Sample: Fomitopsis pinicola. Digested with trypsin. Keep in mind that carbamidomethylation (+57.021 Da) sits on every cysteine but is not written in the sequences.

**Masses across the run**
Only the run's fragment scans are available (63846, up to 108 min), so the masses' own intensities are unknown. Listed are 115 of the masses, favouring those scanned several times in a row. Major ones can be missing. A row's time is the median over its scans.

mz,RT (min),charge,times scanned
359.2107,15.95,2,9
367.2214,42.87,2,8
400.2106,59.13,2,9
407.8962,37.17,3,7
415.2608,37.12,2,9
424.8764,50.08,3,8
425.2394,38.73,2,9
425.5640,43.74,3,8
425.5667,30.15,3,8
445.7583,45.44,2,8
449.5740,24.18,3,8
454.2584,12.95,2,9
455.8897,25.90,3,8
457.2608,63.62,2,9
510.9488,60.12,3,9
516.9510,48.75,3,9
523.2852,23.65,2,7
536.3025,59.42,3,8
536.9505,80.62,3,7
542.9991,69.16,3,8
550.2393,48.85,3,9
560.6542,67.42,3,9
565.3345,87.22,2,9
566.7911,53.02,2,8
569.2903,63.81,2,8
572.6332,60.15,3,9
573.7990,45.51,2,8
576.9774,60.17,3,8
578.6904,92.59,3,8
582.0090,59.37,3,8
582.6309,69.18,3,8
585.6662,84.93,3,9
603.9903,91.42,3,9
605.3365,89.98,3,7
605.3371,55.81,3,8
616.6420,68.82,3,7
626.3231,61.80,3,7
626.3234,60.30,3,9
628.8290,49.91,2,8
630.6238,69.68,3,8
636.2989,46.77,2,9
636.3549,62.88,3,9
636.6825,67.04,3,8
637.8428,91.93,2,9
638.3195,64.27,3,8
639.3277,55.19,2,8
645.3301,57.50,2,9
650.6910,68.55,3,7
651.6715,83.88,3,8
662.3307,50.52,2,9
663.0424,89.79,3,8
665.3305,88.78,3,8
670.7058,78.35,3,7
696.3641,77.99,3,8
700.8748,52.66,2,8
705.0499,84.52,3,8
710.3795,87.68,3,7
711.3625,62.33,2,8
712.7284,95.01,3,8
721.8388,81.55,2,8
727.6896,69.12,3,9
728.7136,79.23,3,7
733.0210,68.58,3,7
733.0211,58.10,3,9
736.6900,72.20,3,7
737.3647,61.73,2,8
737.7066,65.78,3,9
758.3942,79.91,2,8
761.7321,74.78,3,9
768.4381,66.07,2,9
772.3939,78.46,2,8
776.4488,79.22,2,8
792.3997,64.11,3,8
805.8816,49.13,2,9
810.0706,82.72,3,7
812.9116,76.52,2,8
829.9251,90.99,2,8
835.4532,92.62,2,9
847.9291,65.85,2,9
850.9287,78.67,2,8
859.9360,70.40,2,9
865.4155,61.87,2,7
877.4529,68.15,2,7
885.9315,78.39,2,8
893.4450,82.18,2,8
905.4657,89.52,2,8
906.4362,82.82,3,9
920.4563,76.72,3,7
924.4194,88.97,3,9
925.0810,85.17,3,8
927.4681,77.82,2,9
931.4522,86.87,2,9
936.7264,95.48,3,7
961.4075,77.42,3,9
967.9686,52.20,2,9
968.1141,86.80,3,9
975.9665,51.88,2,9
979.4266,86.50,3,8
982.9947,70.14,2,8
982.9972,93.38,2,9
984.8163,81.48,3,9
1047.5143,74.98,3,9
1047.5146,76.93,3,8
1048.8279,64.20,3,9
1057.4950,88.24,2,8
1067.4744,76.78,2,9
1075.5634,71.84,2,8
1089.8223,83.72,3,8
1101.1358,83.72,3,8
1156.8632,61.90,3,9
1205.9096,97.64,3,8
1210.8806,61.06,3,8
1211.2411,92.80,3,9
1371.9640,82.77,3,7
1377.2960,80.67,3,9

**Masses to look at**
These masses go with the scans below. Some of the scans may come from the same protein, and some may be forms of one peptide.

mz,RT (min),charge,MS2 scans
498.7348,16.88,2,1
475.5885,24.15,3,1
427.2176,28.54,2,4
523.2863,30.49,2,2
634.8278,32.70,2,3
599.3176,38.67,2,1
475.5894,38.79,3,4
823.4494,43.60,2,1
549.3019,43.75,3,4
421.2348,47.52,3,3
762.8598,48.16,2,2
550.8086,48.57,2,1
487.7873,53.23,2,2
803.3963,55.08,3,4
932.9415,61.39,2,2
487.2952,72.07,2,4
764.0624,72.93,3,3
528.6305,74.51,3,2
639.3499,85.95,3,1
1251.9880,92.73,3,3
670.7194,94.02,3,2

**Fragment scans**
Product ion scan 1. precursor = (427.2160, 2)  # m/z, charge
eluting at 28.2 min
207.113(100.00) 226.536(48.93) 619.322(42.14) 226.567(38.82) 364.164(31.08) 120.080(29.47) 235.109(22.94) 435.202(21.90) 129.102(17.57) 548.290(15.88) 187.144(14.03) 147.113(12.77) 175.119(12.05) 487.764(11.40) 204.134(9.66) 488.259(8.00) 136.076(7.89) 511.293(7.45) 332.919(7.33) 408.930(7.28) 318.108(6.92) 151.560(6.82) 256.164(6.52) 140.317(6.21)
Top hit: SFAIACGK (50%); else SFALACGK (50%)
The sequence fits with Ile and with Leu.
Source protein: 3-hydroxybutyryl-CoA dehydrogenase (FOMPIDRAFT_132291, S8ECS8, Fomitopsis schrenkii)
Ions assigned (first sequence):
ion	m/z
a2+	207.113
y6+	619.322
y3+	364.164
Imm-F	120.080
b2+	235.109
y4+	435.202
y1-H2O+	129.102
y5+	548.290
y1+	147.113
y2+	204.134
internal-AIA	256.164

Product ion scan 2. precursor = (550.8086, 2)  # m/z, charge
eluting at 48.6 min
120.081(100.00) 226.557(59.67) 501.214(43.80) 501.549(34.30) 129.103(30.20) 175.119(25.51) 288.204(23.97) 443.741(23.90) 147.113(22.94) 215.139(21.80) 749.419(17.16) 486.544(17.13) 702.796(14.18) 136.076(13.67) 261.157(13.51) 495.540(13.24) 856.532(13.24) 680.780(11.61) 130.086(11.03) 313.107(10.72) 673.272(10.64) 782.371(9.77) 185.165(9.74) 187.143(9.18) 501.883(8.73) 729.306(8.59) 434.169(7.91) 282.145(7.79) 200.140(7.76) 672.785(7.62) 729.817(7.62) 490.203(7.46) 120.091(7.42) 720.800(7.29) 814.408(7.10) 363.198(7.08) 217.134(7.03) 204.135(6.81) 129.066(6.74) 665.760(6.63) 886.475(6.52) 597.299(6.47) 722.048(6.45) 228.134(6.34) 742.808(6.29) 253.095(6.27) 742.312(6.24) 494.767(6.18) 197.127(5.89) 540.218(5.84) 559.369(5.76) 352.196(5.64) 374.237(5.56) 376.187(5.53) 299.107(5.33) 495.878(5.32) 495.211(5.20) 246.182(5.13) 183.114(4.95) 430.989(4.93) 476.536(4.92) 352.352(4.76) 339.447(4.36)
Top hit: LTHDIFIGGK (99%)
Source protein: Pyruvate carboxylase (FOMPIDRAFT_1023509, S8FHS0, Fomitopsis schrenkii)
Ions assigned:
ion	m/z
Imm-F	120.081
y1-H2O+	129.103
y8++	443.741
y1+	147.113
b2+	215.139
y7+	749.419
y3+	261.157
y1-NH3+	130.086
a2+	187.143
y2+	204.135
y8+	886.475
internal-IGG	228.134
b2-H2O+	197.127
b3+	352.196
y4+	374.237
internal-DIF	376.187

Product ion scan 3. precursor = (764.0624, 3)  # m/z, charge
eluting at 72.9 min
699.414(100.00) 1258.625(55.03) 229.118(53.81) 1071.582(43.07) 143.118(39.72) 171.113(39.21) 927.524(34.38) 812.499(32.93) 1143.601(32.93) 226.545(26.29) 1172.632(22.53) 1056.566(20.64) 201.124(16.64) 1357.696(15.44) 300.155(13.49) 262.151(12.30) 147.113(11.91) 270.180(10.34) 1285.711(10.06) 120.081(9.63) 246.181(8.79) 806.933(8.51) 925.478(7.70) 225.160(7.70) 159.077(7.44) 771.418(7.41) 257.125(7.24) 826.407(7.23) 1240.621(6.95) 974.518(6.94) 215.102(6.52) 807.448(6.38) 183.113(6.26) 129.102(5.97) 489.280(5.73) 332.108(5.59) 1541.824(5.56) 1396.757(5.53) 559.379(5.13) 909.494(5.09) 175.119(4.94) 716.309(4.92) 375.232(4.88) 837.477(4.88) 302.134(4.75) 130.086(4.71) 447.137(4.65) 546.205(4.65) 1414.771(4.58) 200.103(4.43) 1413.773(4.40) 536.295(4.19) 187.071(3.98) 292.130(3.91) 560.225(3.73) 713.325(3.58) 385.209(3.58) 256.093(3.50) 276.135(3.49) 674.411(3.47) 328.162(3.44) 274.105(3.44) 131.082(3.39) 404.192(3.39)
Top hit: LDASSGFAGAQITPHYDSLLVK (99%)
Source protein: Pyruvate carboxylase (FOMPIDRAFT_1023509, S8FHS0, Fomitopsis schrenkii)
Ions assigned:
ion	m/z
b2+	229.118
y9+	1071.582
y10+	1172.632
a2+	201.124
b3+	300.155
y1+	147.113
y11+	1285.711
Imm-F	120.081
y2+	246.181
y15++	806.933
y14++	771.418
internal-GAQ	257.125
y8+	974.518
y1-H2O+	129.102
y14+	1541.824
y12-NH3+	1396.757
y5+	559.379
y7+	837.477
y1-NH3+	130.086
y12+ isotope	1414.771
internal-AGA	200.103
y12+	1413.773
y9++	536.295
internal-SGF	292.130
internal-PHYDSL	713.325
internal-DAS-H2O	256.093
internal-GFA	276.135
y6+	674.411
internal-AGAQ	328.162
internal-DAS	274.105
Looks chimeric with: GIVDSEDLPLNISR/2 at m/z 764.40, with b2+ 171.113, y1+ 175.119, y2+ 262.151, b3+ 270.180, y3+ 375.232, b4+ 385.209, y4+ 489.280, y6+ 699.414, b7+ 716.309, y7+ 812.499, y8+ 927.524, y9+ 1056.566, y10+ 1143.601, y11+ 1258.625, y12+ 1357.696

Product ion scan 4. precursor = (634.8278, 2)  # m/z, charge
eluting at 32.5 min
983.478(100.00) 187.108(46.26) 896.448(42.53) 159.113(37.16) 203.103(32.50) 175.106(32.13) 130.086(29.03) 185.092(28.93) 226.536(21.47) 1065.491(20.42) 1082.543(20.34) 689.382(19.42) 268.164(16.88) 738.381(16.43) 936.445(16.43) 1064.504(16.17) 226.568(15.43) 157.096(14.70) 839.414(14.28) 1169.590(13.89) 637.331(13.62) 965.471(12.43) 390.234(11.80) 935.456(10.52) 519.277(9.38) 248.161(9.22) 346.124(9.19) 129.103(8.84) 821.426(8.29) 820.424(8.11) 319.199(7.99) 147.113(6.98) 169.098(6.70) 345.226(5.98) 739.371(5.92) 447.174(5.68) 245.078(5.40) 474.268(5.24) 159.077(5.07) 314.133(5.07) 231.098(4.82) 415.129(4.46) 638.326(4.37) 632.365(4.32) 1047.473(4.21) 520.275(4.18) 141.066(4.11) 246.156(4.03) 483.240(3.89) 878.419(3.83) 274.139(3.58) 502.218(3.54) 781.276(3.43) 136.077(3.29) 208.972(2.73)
Top hit: VSVSGTTYEVAR (99%)
Source protein: Pyruvate carboxylase (FOMPIDRAFT_1023509, S8FHS0, Fomitopsis schrenkii)
Ions assigned:
ion	m/z
y9+	983.478
b2+	187.108
y8+	896.448
a2+	159.113
y10+	1082.543
b3-H2O+	268.164
y6+	738.381
y11+	1169.590
y5+	637.331
y9-H2O+	965.471
y7-H2O+	821.426
b2-H2O+	169.098
y3+	345.226
y4+	474.268
internal-GT	159.077
internal-GT-H2O	141.066
y2+	246.156
y9-H2O++	483.240
internal-SVS	274.139
Imm-Y	136.077
Looks chimeric with: TTEDMGLEAATK/2 at m/z 633.80, with y1+ 147.113, b2+ 203.103, y2+ 248.161, y3+ 319.199, y4+ 390.234, b4+ 447.174, y5+ 519.277, y6+ 632.365, y7+ 689.382, y8+ 820.424, y9+ 935.456

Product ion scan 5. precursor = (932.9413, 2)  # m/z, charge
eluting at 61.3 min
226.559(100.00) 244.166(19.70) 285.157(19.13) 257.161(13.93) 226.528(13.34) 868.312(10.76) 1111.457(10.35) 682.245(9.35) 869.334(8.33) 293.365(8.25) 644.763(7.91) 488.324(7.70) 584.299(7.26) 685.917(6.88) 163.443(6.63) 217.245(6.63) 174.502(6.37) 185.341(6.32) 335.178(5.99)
Top hit: AGGVVEAAVCYSGDVADPK (60%)
Source protein: Pyruvate carboxylase (FOMPIDRAFT_1023509, S8FHS0, Fomitopsis schrenkii), if the peptide is right
Ions assigned:
ion	m/z
y2+	244.166
b4+	285.157
a4+	257.161
y10+	1111.457
b7+	584.299

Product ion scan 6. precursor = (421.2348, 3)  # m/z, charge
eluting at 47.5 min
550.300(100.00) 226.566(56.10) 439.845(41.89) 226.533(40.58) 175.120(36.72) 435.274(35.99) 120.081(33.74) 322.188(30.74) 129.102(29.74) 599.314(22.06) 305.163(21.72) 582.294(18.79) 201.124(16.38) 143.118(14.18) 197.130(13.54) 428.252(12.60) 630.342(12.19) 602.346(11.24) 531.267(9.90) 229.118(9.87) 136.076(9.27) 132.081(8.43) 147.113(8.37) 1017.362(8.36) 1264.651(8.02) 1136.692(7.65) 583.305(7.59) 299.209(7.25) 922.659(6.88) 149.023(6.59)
Top hit: KAVENGLDIFR (99%)
Source protein: Pyruvate carboxylase (FOMPIDRAFT_1023509, S8FHS0, Fomitopsis schrenkii)
Ions assigned:
ion	m/z
y4+	550.300
y1+	175.120
y3+	435.274
Imm-F	120.081
y2+	322.188
b6+	599.314
y2-NH3+	305.163
b6-NH3+	582.294
internal-VE-CO	201.124
b4+	428.252
internal-VE	229.118
b3+	299.209

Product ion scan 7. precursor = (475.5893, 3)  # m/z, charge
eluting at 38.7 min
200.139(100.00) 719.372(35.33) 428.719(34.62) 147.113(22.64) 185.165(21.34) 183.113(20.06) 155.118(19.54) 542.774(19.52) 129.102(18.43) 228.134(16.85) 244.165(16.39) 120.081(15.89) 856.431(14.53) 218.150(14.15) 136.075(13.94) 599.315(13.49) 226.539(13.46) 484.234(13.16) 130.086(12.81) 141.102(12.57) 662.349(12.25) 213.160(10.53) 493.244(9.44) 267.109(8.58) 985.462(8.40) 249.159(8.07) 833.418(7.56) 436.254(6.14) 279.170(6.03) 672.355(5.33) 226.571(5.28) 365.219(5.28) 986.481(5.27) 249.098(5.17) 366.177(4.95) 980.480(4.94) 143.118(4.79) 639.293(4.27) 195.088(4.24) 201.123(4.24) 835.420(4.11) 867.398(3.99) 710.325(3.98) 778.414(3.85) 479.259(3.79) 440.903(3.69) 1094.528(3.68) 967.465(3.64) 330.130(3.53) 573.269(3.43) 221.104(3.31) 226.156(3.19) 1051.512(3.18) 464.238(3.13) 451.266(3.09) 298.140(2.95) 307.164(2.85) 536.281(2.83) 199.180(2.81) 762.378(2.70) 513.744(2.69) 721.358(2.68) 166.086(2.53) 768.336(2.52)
Top hit: NIIVEHGPEAFAK (99%)
Source protein: Pyruvate carboxylase (FOMPIDRAFT_1023509, S8FHS0, Fomitopsis schrenkii)
Ions assigned:
ion	m/z
a2+	200.139
y7+	719.372
y8++	428.719
y1+	147.113
internal-IV-CO	185.165
y3++	183.113
y10++	542.774
y1-H2O+	129.102
b2+	228.134
Imm-F	120.081
y8+	856.431
y2+	218.150
y11++	599.315
y9-H2O++	484.234
y1-NH3+	130.086
y6+	662.349
internal-IV	213.160
y9++	493.244
internal-EH	267.109
y4+	436.254
y3+	365.219
internal-EH-H2O	249.098
internal-VEH	366.177
internal-HG	195.088
y2-NH3+	201.123
internal-IVEH	479.259
y9-H2O+	967.465
internal-PEA	298.140

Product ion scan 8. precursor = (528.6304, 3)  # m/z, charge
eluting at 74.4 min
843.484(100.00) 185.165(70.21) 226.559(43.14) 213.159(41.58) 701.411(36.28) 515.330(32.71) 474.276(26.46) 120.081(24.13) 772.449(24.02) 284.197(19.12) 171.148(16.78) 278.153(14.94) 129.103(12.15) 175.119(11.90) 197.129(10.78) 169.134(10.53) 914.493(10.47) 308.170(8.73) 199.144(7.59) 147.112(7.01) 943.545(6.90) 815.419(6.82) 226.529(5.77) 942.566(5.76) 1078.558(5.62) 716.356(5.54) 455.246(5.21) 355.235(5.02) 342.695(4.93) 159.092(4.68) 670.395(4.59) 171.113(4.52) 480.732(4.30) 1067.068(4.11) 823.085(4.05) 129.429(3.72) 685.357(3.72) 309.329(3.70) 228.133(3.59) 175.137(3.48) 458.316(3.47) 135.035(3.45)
Top hit: VVGLHFFNPVPVMK (90%)
Source protein: 3-hydroxybutyryl-CoA dehydrogenase (FOMPIDRAFT_132291, S8ECS8, Fomitopsis schrenkii)
Ions assigned:
ion	m/z
y4+	474.276
Imm-F	120.081
a2+	171.148
y2+	278.153
y1-H2O+	129.103
b8+	914.493
b2+	199.144
y1+	147.112
y9+	1078.558
y6+	670.395
Looks chimeric with: LVAAWGGLLR/2 at m/z 528.32, with y1+ 175.119, b2+ 213.159, b3+ 284.197, b4+ 355.235, y5+ 515.330, y6+ 701.411, y7+ 772.449, y8+ 843.484

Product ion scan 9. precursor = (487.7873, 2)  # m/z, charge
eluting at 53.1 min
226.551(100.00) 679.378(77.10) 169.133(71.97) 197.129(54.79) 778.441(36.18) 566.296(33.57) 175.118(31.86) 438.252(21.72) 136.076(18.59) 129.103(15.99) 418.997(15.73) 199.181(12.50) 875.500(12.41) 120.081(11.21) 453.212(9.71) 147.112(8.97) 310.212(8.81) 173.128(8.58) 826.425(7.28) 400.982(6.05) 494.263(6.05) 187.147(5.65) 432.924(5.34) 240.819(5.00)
Top hit: VPVLLYDR (99%)
Source protein: 3-hydroxybutyryl-CoA dehydrogenase (FOMPIDRAFT_132291, S8ECS8, Fomitopsis schrenkii)
Ions assigned:
ion	m/z
y5+	679.378
a2+	169.133
b2+	197.129
y6+	778.441
y4+	566.296
y1+	175.118
y7++	438.252
Imm-Y	136.076
y7+	875.500
y3+	453.212
internal-PVL	310.212

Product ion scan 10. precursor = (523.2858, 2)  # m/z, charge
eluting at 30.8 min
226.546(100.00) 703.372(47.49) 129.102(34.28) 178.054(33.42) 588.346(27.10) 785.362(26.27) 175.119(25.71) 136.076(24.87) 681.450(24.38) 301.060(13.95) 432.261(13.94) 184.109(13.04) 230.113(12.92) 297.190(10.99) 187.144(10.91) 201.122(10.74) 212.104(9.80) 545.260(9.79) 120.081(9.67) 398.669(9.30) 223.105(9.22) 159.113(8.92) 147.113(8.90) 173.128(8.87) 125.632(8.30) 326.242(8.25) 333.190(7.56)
Top hit: AGTIDGVVTGR (95%)
Source protein: Exocyst complex protein EXO70 (FOMPIDRAFT_1110953, S8ESC1, Fomitopsis schrenkii)
Ions assigned:
ion	m/z
y7+	703.372
y6+	588.346
y1+	175.119
y4+	432.261
b3+	230.113
b3-H2O+	212.104
y3+	333.190

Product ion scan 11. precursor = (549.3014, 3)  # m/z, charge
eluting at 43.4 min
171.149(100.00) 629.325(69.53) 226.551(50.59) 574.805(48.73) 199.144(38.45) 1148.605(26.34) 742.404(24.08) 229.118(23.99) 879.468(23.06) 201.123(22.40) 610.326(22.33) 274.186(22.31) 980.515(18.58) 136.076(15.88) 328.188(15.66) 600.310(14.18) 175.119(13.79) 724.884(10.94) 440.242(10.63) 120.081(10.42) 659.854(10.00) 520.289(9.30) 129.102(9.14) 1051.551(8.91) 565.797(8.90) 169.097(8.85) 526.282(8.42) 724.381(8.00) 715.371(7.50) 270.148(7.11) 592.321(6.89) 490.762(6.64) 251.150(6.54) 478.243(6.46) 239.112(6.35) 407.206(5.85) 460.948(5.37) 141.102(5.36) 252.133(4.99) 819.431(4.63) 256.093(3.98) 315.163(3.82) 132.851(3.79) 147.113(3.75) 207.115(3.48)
Top hit: VVEVAPATHLPEEVR (99%)
Source protein: Pyruvate carboxylase (FOMPIDRAFT_1023509, S8FHS0, Fomitopsis schrenkii)
Ions assigned:
ion	m/z
a2+	171.149
y5+	629.325
y10++	574.805
b2+	199.144
y10+	1148.605
y6+	742.404
internal-VE	229.118
y7+	879.468
internal-VE-CO	201.123
y11++	610.326
y2+	274.186
y8+	980.515
b3+	328.188
y1+	175.119
y13++ isotope	724.884
y7++	440.242
y12++	659.854
internal-PATHL	520.289
y9+	1051.551
y10-H2O++	565.797
internal-AP	169.097
y9++	526.282
y13++	724.381
y13-H2O++	715.371
y8++	490.762
internal-HL	251.150
internal-TH	239.112
internal-PATH	407.206
internal-AP-CO	141.102
y5++	315.163

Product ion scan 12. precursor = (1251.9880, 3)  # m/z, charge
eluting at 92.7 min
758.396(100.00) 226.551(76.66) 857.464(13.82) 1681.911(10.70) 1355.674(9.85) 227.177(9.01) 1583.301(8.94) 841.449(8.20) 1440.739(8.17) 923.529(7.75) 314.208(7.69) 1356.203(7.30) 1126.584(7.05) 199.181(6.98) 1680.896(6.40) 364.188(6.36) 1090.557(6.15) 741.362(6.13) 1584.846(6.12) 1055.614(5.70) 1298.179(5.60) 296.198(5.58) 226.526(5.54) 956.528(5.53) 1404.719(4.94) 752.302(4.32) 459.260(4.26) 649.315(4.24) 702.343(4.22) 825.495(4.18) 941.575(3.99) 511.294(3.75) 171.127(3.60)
Top hit: LLSYLGDLAVNGSSIAGQQGEPGLKDDVVVPPFQNR (90%)
Source protein: Pyruvate carboxylase (FOMPIDRAFT_1023509, S8FHS0, Fomitopsis schrenkii)
Ions assigned:
ion	m/z
y6+	758.396
y7+	857.464
y15+ isotope	1681.911
b2+	227.177
b29-NH3++	1440.739
b3+	314.208
a2+	199.181
y15+	1680.896
internal-LSY	364.188
y20++	1090.557
y6-NH3+	741.362
y9+	1055.614
y25++	1298.179
b3-H2O+	296.198
y8+	956.528
y27++	1404.719
b4-H2O+	459.260

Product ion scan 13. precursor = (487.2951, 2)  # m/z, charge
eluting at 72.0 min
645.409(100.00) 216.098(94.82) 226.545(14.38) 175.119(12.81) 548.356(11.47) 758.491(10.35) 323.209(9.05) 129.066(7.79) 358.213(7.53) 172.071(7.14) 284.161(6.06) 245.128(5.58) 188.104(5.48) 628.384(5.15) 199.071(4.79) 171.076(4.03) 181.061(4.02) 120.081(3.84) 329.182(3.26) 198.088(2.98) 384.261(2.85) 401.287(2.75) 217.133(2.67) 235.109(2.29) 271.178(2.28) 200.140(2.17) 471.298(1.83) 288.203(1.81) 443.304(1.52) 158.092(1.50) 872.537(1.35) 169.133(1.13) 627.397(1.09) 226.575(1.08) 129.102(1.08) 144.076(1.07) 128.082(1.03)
Top hit: TNIPFLLR (99%)
Source protein: Pyruvate carboxylase (FOMPIDRAFT_1023509, S8FHS0, Fomitopsis schrenkii)
Ions assigned:
ion	m/z
y5+	645.409
b2+	216.098
y1+	175.119
y4+	548.356
y6+	758.491
y5++	323.209
internal-IPF	358.213
internal-PF	245.128
a2+	188.104
y5-NH3+	628.384
b2-NH3+	199.071
Imm-F	120.081
b3+	329.182
b2-H2O+	198.088
y3-NH3+	384.261
y3+	401.287
internal-PF-CO	217.133
y2-NH3+	271.178
internal-IPFL	471.298
y2+	288.203
y1-NH3+	158.092
y7+	872.537

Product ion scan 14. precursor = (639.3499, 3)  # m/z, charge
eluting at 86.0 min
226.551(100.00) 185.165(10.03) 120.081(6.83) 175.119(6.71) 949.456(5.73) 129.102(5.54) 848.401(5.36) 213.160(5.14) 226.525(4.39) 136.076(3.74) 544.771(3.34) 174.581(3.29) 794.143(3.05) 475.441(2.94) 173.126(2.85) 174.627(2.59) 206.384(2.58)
Top hit: LVELISALQTSQETLDR (90%)
Source protein: 3-hydroxybutyryl-CoA dehydrogenase (FOMPIDRAFT_132291, S8ECS8, Fomitopsis schrenkii)
Ions assigned:
ion	m/z
a2+	185.165
y1+	175.119
y8+	949.456
y7+	848.401
b2+	213.160

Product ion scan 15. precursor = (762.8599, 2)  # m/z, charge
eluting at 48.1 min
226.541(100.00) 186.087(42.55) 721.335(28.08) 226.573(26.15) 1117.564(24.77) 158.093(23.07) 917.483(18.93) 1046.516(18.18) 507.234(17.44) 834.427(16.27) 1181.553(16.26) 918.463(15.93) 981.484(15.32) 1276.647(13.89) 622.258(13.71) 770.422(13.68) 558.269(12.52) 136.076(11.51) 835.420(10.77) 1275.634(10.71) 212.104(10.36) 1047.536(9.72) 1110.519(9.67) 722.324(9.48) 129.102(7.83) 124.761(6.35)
Top hit: NAGTAEFLVDQM[+15.9949]GR (99%)
Source protein: Pyruvate carboxylase (FOMPIDRAFT_1023509, S8FHS0, Fomitopsis schrenkii)
Ions assigned:
ion	m/z
b2+	186.087
y6+	721.335
y10-CH4SO+	1117.564
a2+	158.093
y8-CH4SO+	917.483
y4+	507.234
y7+	834.427
y10+	1181.553
y8+	981.484
y12-CH4SO+ isotope	1276.647
y5+	622.258
y12-CH4SO+	1275.634
y9+	1110.519

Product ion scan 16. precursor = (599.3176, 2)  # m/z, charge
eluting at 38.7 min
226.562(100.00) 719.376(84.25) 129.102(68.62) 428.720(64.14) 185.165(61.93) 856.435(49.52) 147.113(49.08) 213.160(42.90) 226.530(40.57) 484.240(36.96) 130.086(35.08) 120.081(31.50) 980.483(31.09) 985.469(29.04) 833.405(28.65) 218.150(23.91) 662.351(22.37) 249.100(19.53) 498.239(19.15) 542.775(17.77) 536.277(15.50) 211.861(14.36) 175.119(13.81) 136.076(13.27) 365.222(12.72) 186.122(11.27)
Relative to scan 7, this peptide measures about 227.13 Da lighter. Recurring here: that scan's y1+, y2+, y3+, y6+, y7+, y8+, y8++ and y10++.
Top hit: IVEHGPEAFAK (99%)
Source protein: Pyruvate carboxylase (FOMPIDRAFT_1023509, S8FHS0, Fomitopsis schrenkii)
Ions assigned:
ion	m/z
y7+	719.376
y1-H2O+	129.102
y8++	428.720
a2+	185.165
y8+	856.435
y1+	147.113
b2+	213.160
y9-H2O++	484.240
y1-NH3+	130.086
Imm-F	120.081
b9+	980.483
y9+	985.469
y2+	218.150
y6+	662.351
y10++	542.775
b5+	536.277
y3+	365.222

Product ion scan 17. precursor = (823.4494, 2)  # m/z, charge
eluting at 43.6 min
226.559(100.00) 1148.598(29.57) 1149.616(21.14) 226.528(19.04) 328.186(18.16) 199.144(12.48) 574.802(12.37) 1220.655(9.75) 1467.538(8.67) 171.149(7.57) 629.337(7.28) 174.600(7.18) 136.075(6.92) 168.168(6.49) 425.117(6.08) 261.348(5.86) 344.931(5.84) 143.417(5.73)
Same neutral mass as scan 11, at another charge and at about the same time. Shared peaks include scan 11's b2+, b3+, y5+, y10+ and y10++.
Top hit: VVEVAPATHLPEEVR (90%)
Source protein: Pyruvate carboxylase (FOMPIDRAFT_1023509, S8FHS0, Fomitopsis schrenkii)
Ions assigned:
ion	m/z
y10+	1148.598
b3+	328.186
b2+	199.144
y10++	574.802
a2+	171.149
y5+	629.337

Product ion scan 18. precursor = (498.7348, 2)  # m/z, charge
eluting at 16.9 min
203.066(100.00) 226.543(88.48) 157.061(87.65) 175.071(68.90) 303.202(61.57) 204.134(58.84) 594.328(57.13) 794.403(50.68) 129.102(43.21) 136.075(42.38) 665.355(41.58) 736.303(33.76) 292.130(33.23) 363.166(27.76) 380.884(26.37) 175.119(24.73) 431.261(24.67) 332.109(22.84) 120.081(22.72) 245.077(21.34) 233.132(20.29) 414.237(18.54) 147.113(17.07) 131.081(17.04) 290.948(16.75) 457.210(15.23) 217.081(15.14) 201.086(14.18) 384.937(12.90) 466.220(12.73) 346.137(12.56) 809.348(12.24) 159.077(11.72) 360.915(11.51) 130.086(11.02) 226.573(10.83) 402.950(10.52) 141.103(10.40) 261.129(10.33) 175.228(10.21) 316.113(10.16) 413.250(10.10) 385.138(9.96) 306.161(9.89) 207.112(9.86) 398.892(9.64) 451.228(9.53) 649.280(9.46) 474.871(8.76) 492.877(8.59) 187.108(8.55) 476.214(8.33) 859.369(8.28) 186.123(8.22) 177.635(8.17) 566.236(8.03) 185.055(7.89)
Top hit: SDEAYQVGK (99%)
Source protein: Pyruvate carboxylase (FOMPIDRAFT_1023509, S8FHS0, Fomitopsis schrenkii)
Ions assigned:
ion	m/z
b2+	203.066
a2+	175.071
y3+	303.202
y2+	204.134
y5+	594.328
y7+	794.403
y1-H2O+	129.102
Imm-Y	136.075
y6+	665.355
internal-YQ	292.130
internal-AYQ	363.166
y4+	431.261
b3+	332.109
internal-DE	245.077
y4-NH3+	414.237
y1+	147.113
internal-DE-CO	217.081
internal-EA	201.086
y1-NH3+	130.086
internal-DEA	316.113
y4-H2O+	413.250
b4-H2O+	385.138
y2-NH3+	187.108
y2-H2O+	186.123
b2-H2O+	185.055

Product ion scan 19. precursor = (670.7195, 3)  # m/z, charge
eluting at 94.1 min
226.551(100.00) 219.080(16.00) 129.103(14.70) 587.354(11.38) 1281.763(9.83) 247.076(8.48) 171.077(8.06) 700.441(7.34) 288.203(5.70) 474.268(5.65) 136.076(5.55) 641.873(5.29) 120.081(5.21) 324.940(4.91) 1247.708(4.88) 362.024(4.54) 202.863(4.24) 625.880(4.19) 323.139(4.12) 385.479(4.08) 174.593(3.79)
Top hit: DMAGLLKPQAATLLIGEIR (90%)
Source protein: Pyruvate carboxylase (FOMPIDRAFT_1023509, S8FHS0, Fomitopsis schrenkii)
Ions assigned:
ion	m/z
a2+	219.080
y5+	587.354
y12+	1281.763
b2+	247.076
y6+	700.441
y2+	288.203
y4+	474.268

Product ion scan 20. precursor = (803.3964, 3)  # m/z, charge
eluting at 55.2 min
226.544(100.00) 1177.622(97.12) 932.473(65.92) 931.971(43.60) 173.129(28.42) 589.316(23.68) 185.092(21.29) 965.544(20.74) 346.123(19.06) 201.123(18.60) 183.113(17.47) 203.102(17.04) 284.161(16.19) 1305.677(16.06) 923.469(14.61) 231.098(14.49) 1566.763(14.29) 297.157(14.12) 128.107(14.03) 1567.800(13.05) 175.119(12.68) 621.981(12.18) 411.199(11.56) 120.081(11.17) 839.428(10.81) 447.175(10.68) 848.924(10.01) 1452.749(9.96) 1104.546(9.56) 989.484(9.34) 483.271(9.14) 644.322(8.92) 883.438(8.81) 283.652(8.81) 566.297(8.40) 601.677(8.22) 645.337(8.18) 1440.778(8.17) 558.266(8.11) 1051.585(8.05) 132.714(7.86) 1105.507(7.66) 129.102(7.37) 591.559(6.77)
Top hit: VTTEDPAQNFQPDTGKIEVYR (99%)
Source protein: Pyruvate carboxylase (FOMPIDRAFT_1023509, S8FHS0, Fomitopsis schrenkii)
Ions assigned:
ion	m/z
y10+	1177.622
y16++ isotope	932.473
y16++	931.971
a2+	173.129
y10++	589.316
internal-TT-H2O	185.092
y8+	965.544
internal-TED	346.123
b2+	201.123
b2-H2O+	183.113
internal-TT	203.102
b3-H2O+	284.161
y11+	1305.677
y16-NH3++	923.469
internal-TE	231.098
internal-PAQ	297.157
y1+	175.119
internal-PAQN	411.199
Imm-F	120.081
y14-NH3++	839.428
internal-TTED	447.175
y12+	1452.749
y19++	1104.546
y17++	989.484
y8++	483.271
y15++	883.438
y4++	283.652
y4+	566.297
internal-PAQNF	558.266

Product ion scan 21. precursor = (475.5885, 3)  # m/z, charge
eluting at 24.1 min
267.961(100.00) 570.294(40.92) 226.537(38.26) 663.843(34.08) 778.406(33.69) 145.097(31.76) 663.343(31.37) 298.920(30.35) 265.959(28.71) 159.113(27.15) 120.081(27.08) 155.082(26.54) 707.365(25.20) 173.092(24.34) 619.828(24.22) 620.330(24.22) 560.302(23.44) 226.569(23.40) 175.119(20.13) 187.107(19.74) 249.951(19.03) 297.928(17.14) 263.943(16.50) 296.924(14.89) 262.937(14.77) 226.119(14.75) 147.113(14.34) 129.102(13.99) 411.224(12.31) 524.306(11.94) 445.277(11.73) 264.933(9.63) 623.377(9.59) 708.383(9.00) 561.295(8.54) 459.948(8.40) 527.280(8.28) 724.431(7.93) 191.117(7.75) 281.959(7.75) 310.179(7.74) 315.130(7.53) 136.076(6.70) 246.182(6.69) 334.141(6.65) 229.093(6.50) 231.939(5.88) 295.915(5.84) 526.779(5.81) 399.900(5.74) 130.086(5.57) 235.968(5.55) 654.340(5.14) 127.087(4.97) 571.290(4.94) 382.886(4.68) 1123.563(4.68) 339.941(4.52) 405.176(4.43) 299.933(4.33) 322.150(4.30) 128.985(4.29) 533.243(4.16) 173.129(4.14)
Top hit: VSVSGTTYEVARR (90%)
Source protein: Pyruvate carboxylase (FOMPIDRAFT_1023509, S8FHS0, Fomitopsis schrenkii)
Ions assigned:
ion	m/z
y10++	570.294
y12++ isotope	663.843
y12++	663.343
a2+	159.113
y11++	619.828
y11++ isotope	620.330
y1+	175.119
b2+	187.107
Imm-Y	136.076
y9++	526.779
y12-H2O++	654.340

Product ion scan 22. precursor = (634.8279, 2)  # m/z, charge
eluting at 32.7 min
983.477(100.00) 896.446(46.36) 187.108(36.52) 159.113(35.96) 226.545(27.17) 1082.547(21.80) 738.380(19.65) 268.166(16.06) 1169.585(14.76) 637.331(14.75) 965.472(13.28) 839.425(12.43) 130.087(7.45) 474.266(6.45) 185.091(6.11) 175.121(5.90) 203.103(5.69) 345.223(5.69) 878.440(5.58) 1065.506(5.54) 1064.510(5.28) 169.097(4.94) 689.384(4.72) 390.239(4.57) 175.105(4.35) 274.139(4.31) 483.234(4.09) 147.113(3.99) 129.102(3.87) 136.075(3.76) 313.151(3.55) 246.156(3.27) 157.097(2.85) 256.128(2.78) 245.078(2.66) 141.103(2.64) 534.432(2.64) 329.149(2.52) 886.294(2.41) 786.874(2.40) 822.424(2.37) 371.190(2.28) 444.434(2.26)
The same precursor as scan 4 and at about the same time. Recurring here: scan 4's y3+, y4+, y5+, y6+, y8+, y9+, y10+ and y11+.
Top hit: VSVSGTTYEVAR (99%)
Source protein: Pyruvate carboxylase (FOMPIDRAFT_1023509, S8FHS0, Fomitopsis schrenkii)
Ions assigned:
ion	m/z
y9+	983.477
y8+	896.446
b2+	187.108
a2+	159.113
y10+	1082.547
y6+	738.380
b3-H2O+	268.166
y11+	1169.585
y5+	637.331
y9-H2O+	965.472
y7+	839.425
y4+	474.266
internal-TT-H2O	185.091
y1+	175.121
internal-TT	203.103
y3+	345.223
y8-H2O+	878.440
b2-H2O+	169.097
internal-SVS	274.139
y9-H2O++	483.234
Imm-Y	136.075
y2+	246.156
internal-SVS-H2O	256.128

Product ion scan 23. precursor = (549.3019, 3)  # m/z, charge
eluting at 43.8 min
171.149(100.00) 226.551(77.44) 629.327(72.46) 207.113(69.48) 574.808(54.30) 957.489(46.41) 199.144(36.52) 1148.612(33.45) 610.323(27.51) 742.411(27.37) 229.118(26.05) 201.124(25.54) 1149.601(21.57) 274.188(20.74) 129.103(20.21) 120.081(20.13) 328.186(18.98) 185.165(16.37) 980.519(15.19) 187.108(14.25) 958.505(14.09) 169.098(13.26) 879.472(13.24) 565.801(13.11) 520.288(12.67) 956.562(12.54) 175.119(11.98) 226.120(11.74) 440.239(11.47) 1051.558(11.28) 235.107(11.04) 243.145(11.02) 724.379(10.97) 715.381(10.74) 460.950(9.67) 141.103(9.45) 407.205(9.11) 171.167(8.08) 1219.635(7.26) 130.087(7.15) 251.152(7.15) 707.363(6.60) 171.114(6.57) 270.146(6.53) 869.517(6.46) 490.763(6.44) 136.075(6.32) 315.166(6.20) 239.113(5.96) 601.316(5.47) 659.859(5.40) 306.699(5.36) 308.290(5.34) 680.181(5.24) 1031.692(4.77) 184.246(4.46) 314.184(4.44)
Same neutral mass as scan 17, in a different charge state and at about the same time. Shared peaks include that scan's b2+, b3+, y5+, y10+ and y10++.
Top hit: VVEVAPATHLPEEVR (99%)
Source protein: Pyruvate carboxylase (FOMPIDRAFT_1023509, S8FHS0, Fomitopsis schrenkii)
Ions assigned:
ion	m/z
a2+	171.149
y5+	629.327
y10++	574.808
b2+	199.144
y10+	1148.612
y11++	610.323
y6+	742.411
internal-VE	229.118
internal-VE-CO	201.124
y2+	274.188
b3+	328.186
y8+	980.519
internal-AP	169.098
y7+	879.472
y10-H2O++	565.801
internal-PATHL	520.288
y1+	175.119
y7++	440.239
y9+	1051.558
y13++	724.379
y13-H2O++	715.381
internal-AP-CO	141.103
internal-PATH	407.205
y11+	1219.635
internal-HL	251.152
internal-VA	171.114
internal-PAT	270.146
y8++	490.763
y5++	315.166
internal-TH	239.113
y11-H2O++	601.316
y12++	659.859

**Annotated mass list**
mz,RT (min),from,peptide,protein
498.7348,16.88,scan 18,SDEAYQVGK,Pyruvate carboxylase (S8FHS0)
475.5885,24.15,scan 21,VSVSGTTYEVARR,Pyruvate carboxylase (S8FHS0)
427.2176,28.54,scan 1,SFAIACGK (I or L uncertain),3-hydroxybutyryl-CoA dehydrogenase (S8ECS8)
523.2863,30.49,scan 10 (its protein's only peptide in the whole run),AGTIDGVVTGR,Exocyst complex protein EXO70 (S8ESC1) (rests on one peptide)
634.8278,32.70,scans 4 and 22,VSVSGTTYEVAR,Pyruvate carboxylase (S8FHS0)
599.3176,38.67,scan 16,IVEHGPEAFAK,Pyruvate carboxylase (S8FHS0)
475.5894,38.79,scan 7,NIIVEHGPEAFAK,Pyruvate carboxylase (S8FHS0)
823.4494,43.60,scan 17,VVEVAPATHLPEEVR,Pyruvate carboxylase (S8FHS0)
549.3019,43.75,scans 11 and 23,VVEVAPATHLPEEVR,Pyruvate carboxylase (S8FHS0)
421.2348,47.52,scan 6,KAVENGLDIFR,Pyruvate carboxylase (S8FHS0)
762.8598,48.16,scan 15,NAGTAEFLVDQM[+15.9949]GR,Pyruvate carboxylase (S8FHS0)
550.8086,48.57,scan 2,LTHDIFIGGK,Pyruvate carboxylase (S8FHS0)
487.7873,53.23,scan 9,VPVLLYDR,3-hydroxybutyryl-CoA dehydrogenase (S8ECS8)
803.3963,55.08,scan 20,VTTEDPAQNFQPDTGKIEVYR,Pyruvate carboxylase (S8FHS0)
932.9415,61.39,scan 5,AGGVVEAAVCYSGDVADPK (uncertain),"Pyruvate carboxylase (S8FHS0), if the peptide is right"
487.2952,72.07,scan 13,TNIPFLLR,Pyruvate carboxylase (S8FHS0)
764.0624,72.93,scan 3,LDASSGFAGAQITPHYDSLLVK,Pyruvate carboxylase (S8FHS0)
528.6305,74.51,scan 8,VVGLHFFNPVPVMK,3-hydroxybutyryl-CoA dehydrogenase (S8ECS8)
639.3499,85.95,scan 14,LVELISALQTSQETLDR,3-hydroxybutyryl-CoA dehydrogenase (S8ECS8)
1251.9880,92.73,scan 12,LLSYLGDLAVNGSSIAGQQGEPGLKDDVVVPPFQNR,Pyruvate carboxylase (S8FHS0)
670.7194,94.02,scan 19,DMAGLLKPQAATLLIGEIR,Pyruvate carboxylase (S8FHS0)

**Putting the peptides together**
- Scans 1, 8, 9 and 14: 4 peptides of 3-hydroxybutyryl-CoA dehydrogenase (FOMPIDRAFT_132291, S8ECS8, Fomitopsis schrenkii). These scans cover residues 32-39, 157-187 and 190-197 of its 305 residues.
- Scans 2, 3, 4, 6, 7, 11, 12, 13, 15, 16, 17, 18, 19, 20, 21, 22 and 23: 14 peptides of Pyruvate carboxylase (FOMPIDRAFT_1023509, S8FHS0, Fomitopsis schrenkii). These scans cover residues 91-99, 285-299, 317-330, 389-409, 418-452, 468-475, 477-486, 511-546, 566-578, 688-698 and 765-783 of its 1200 residues. Scan 5 may belong here too.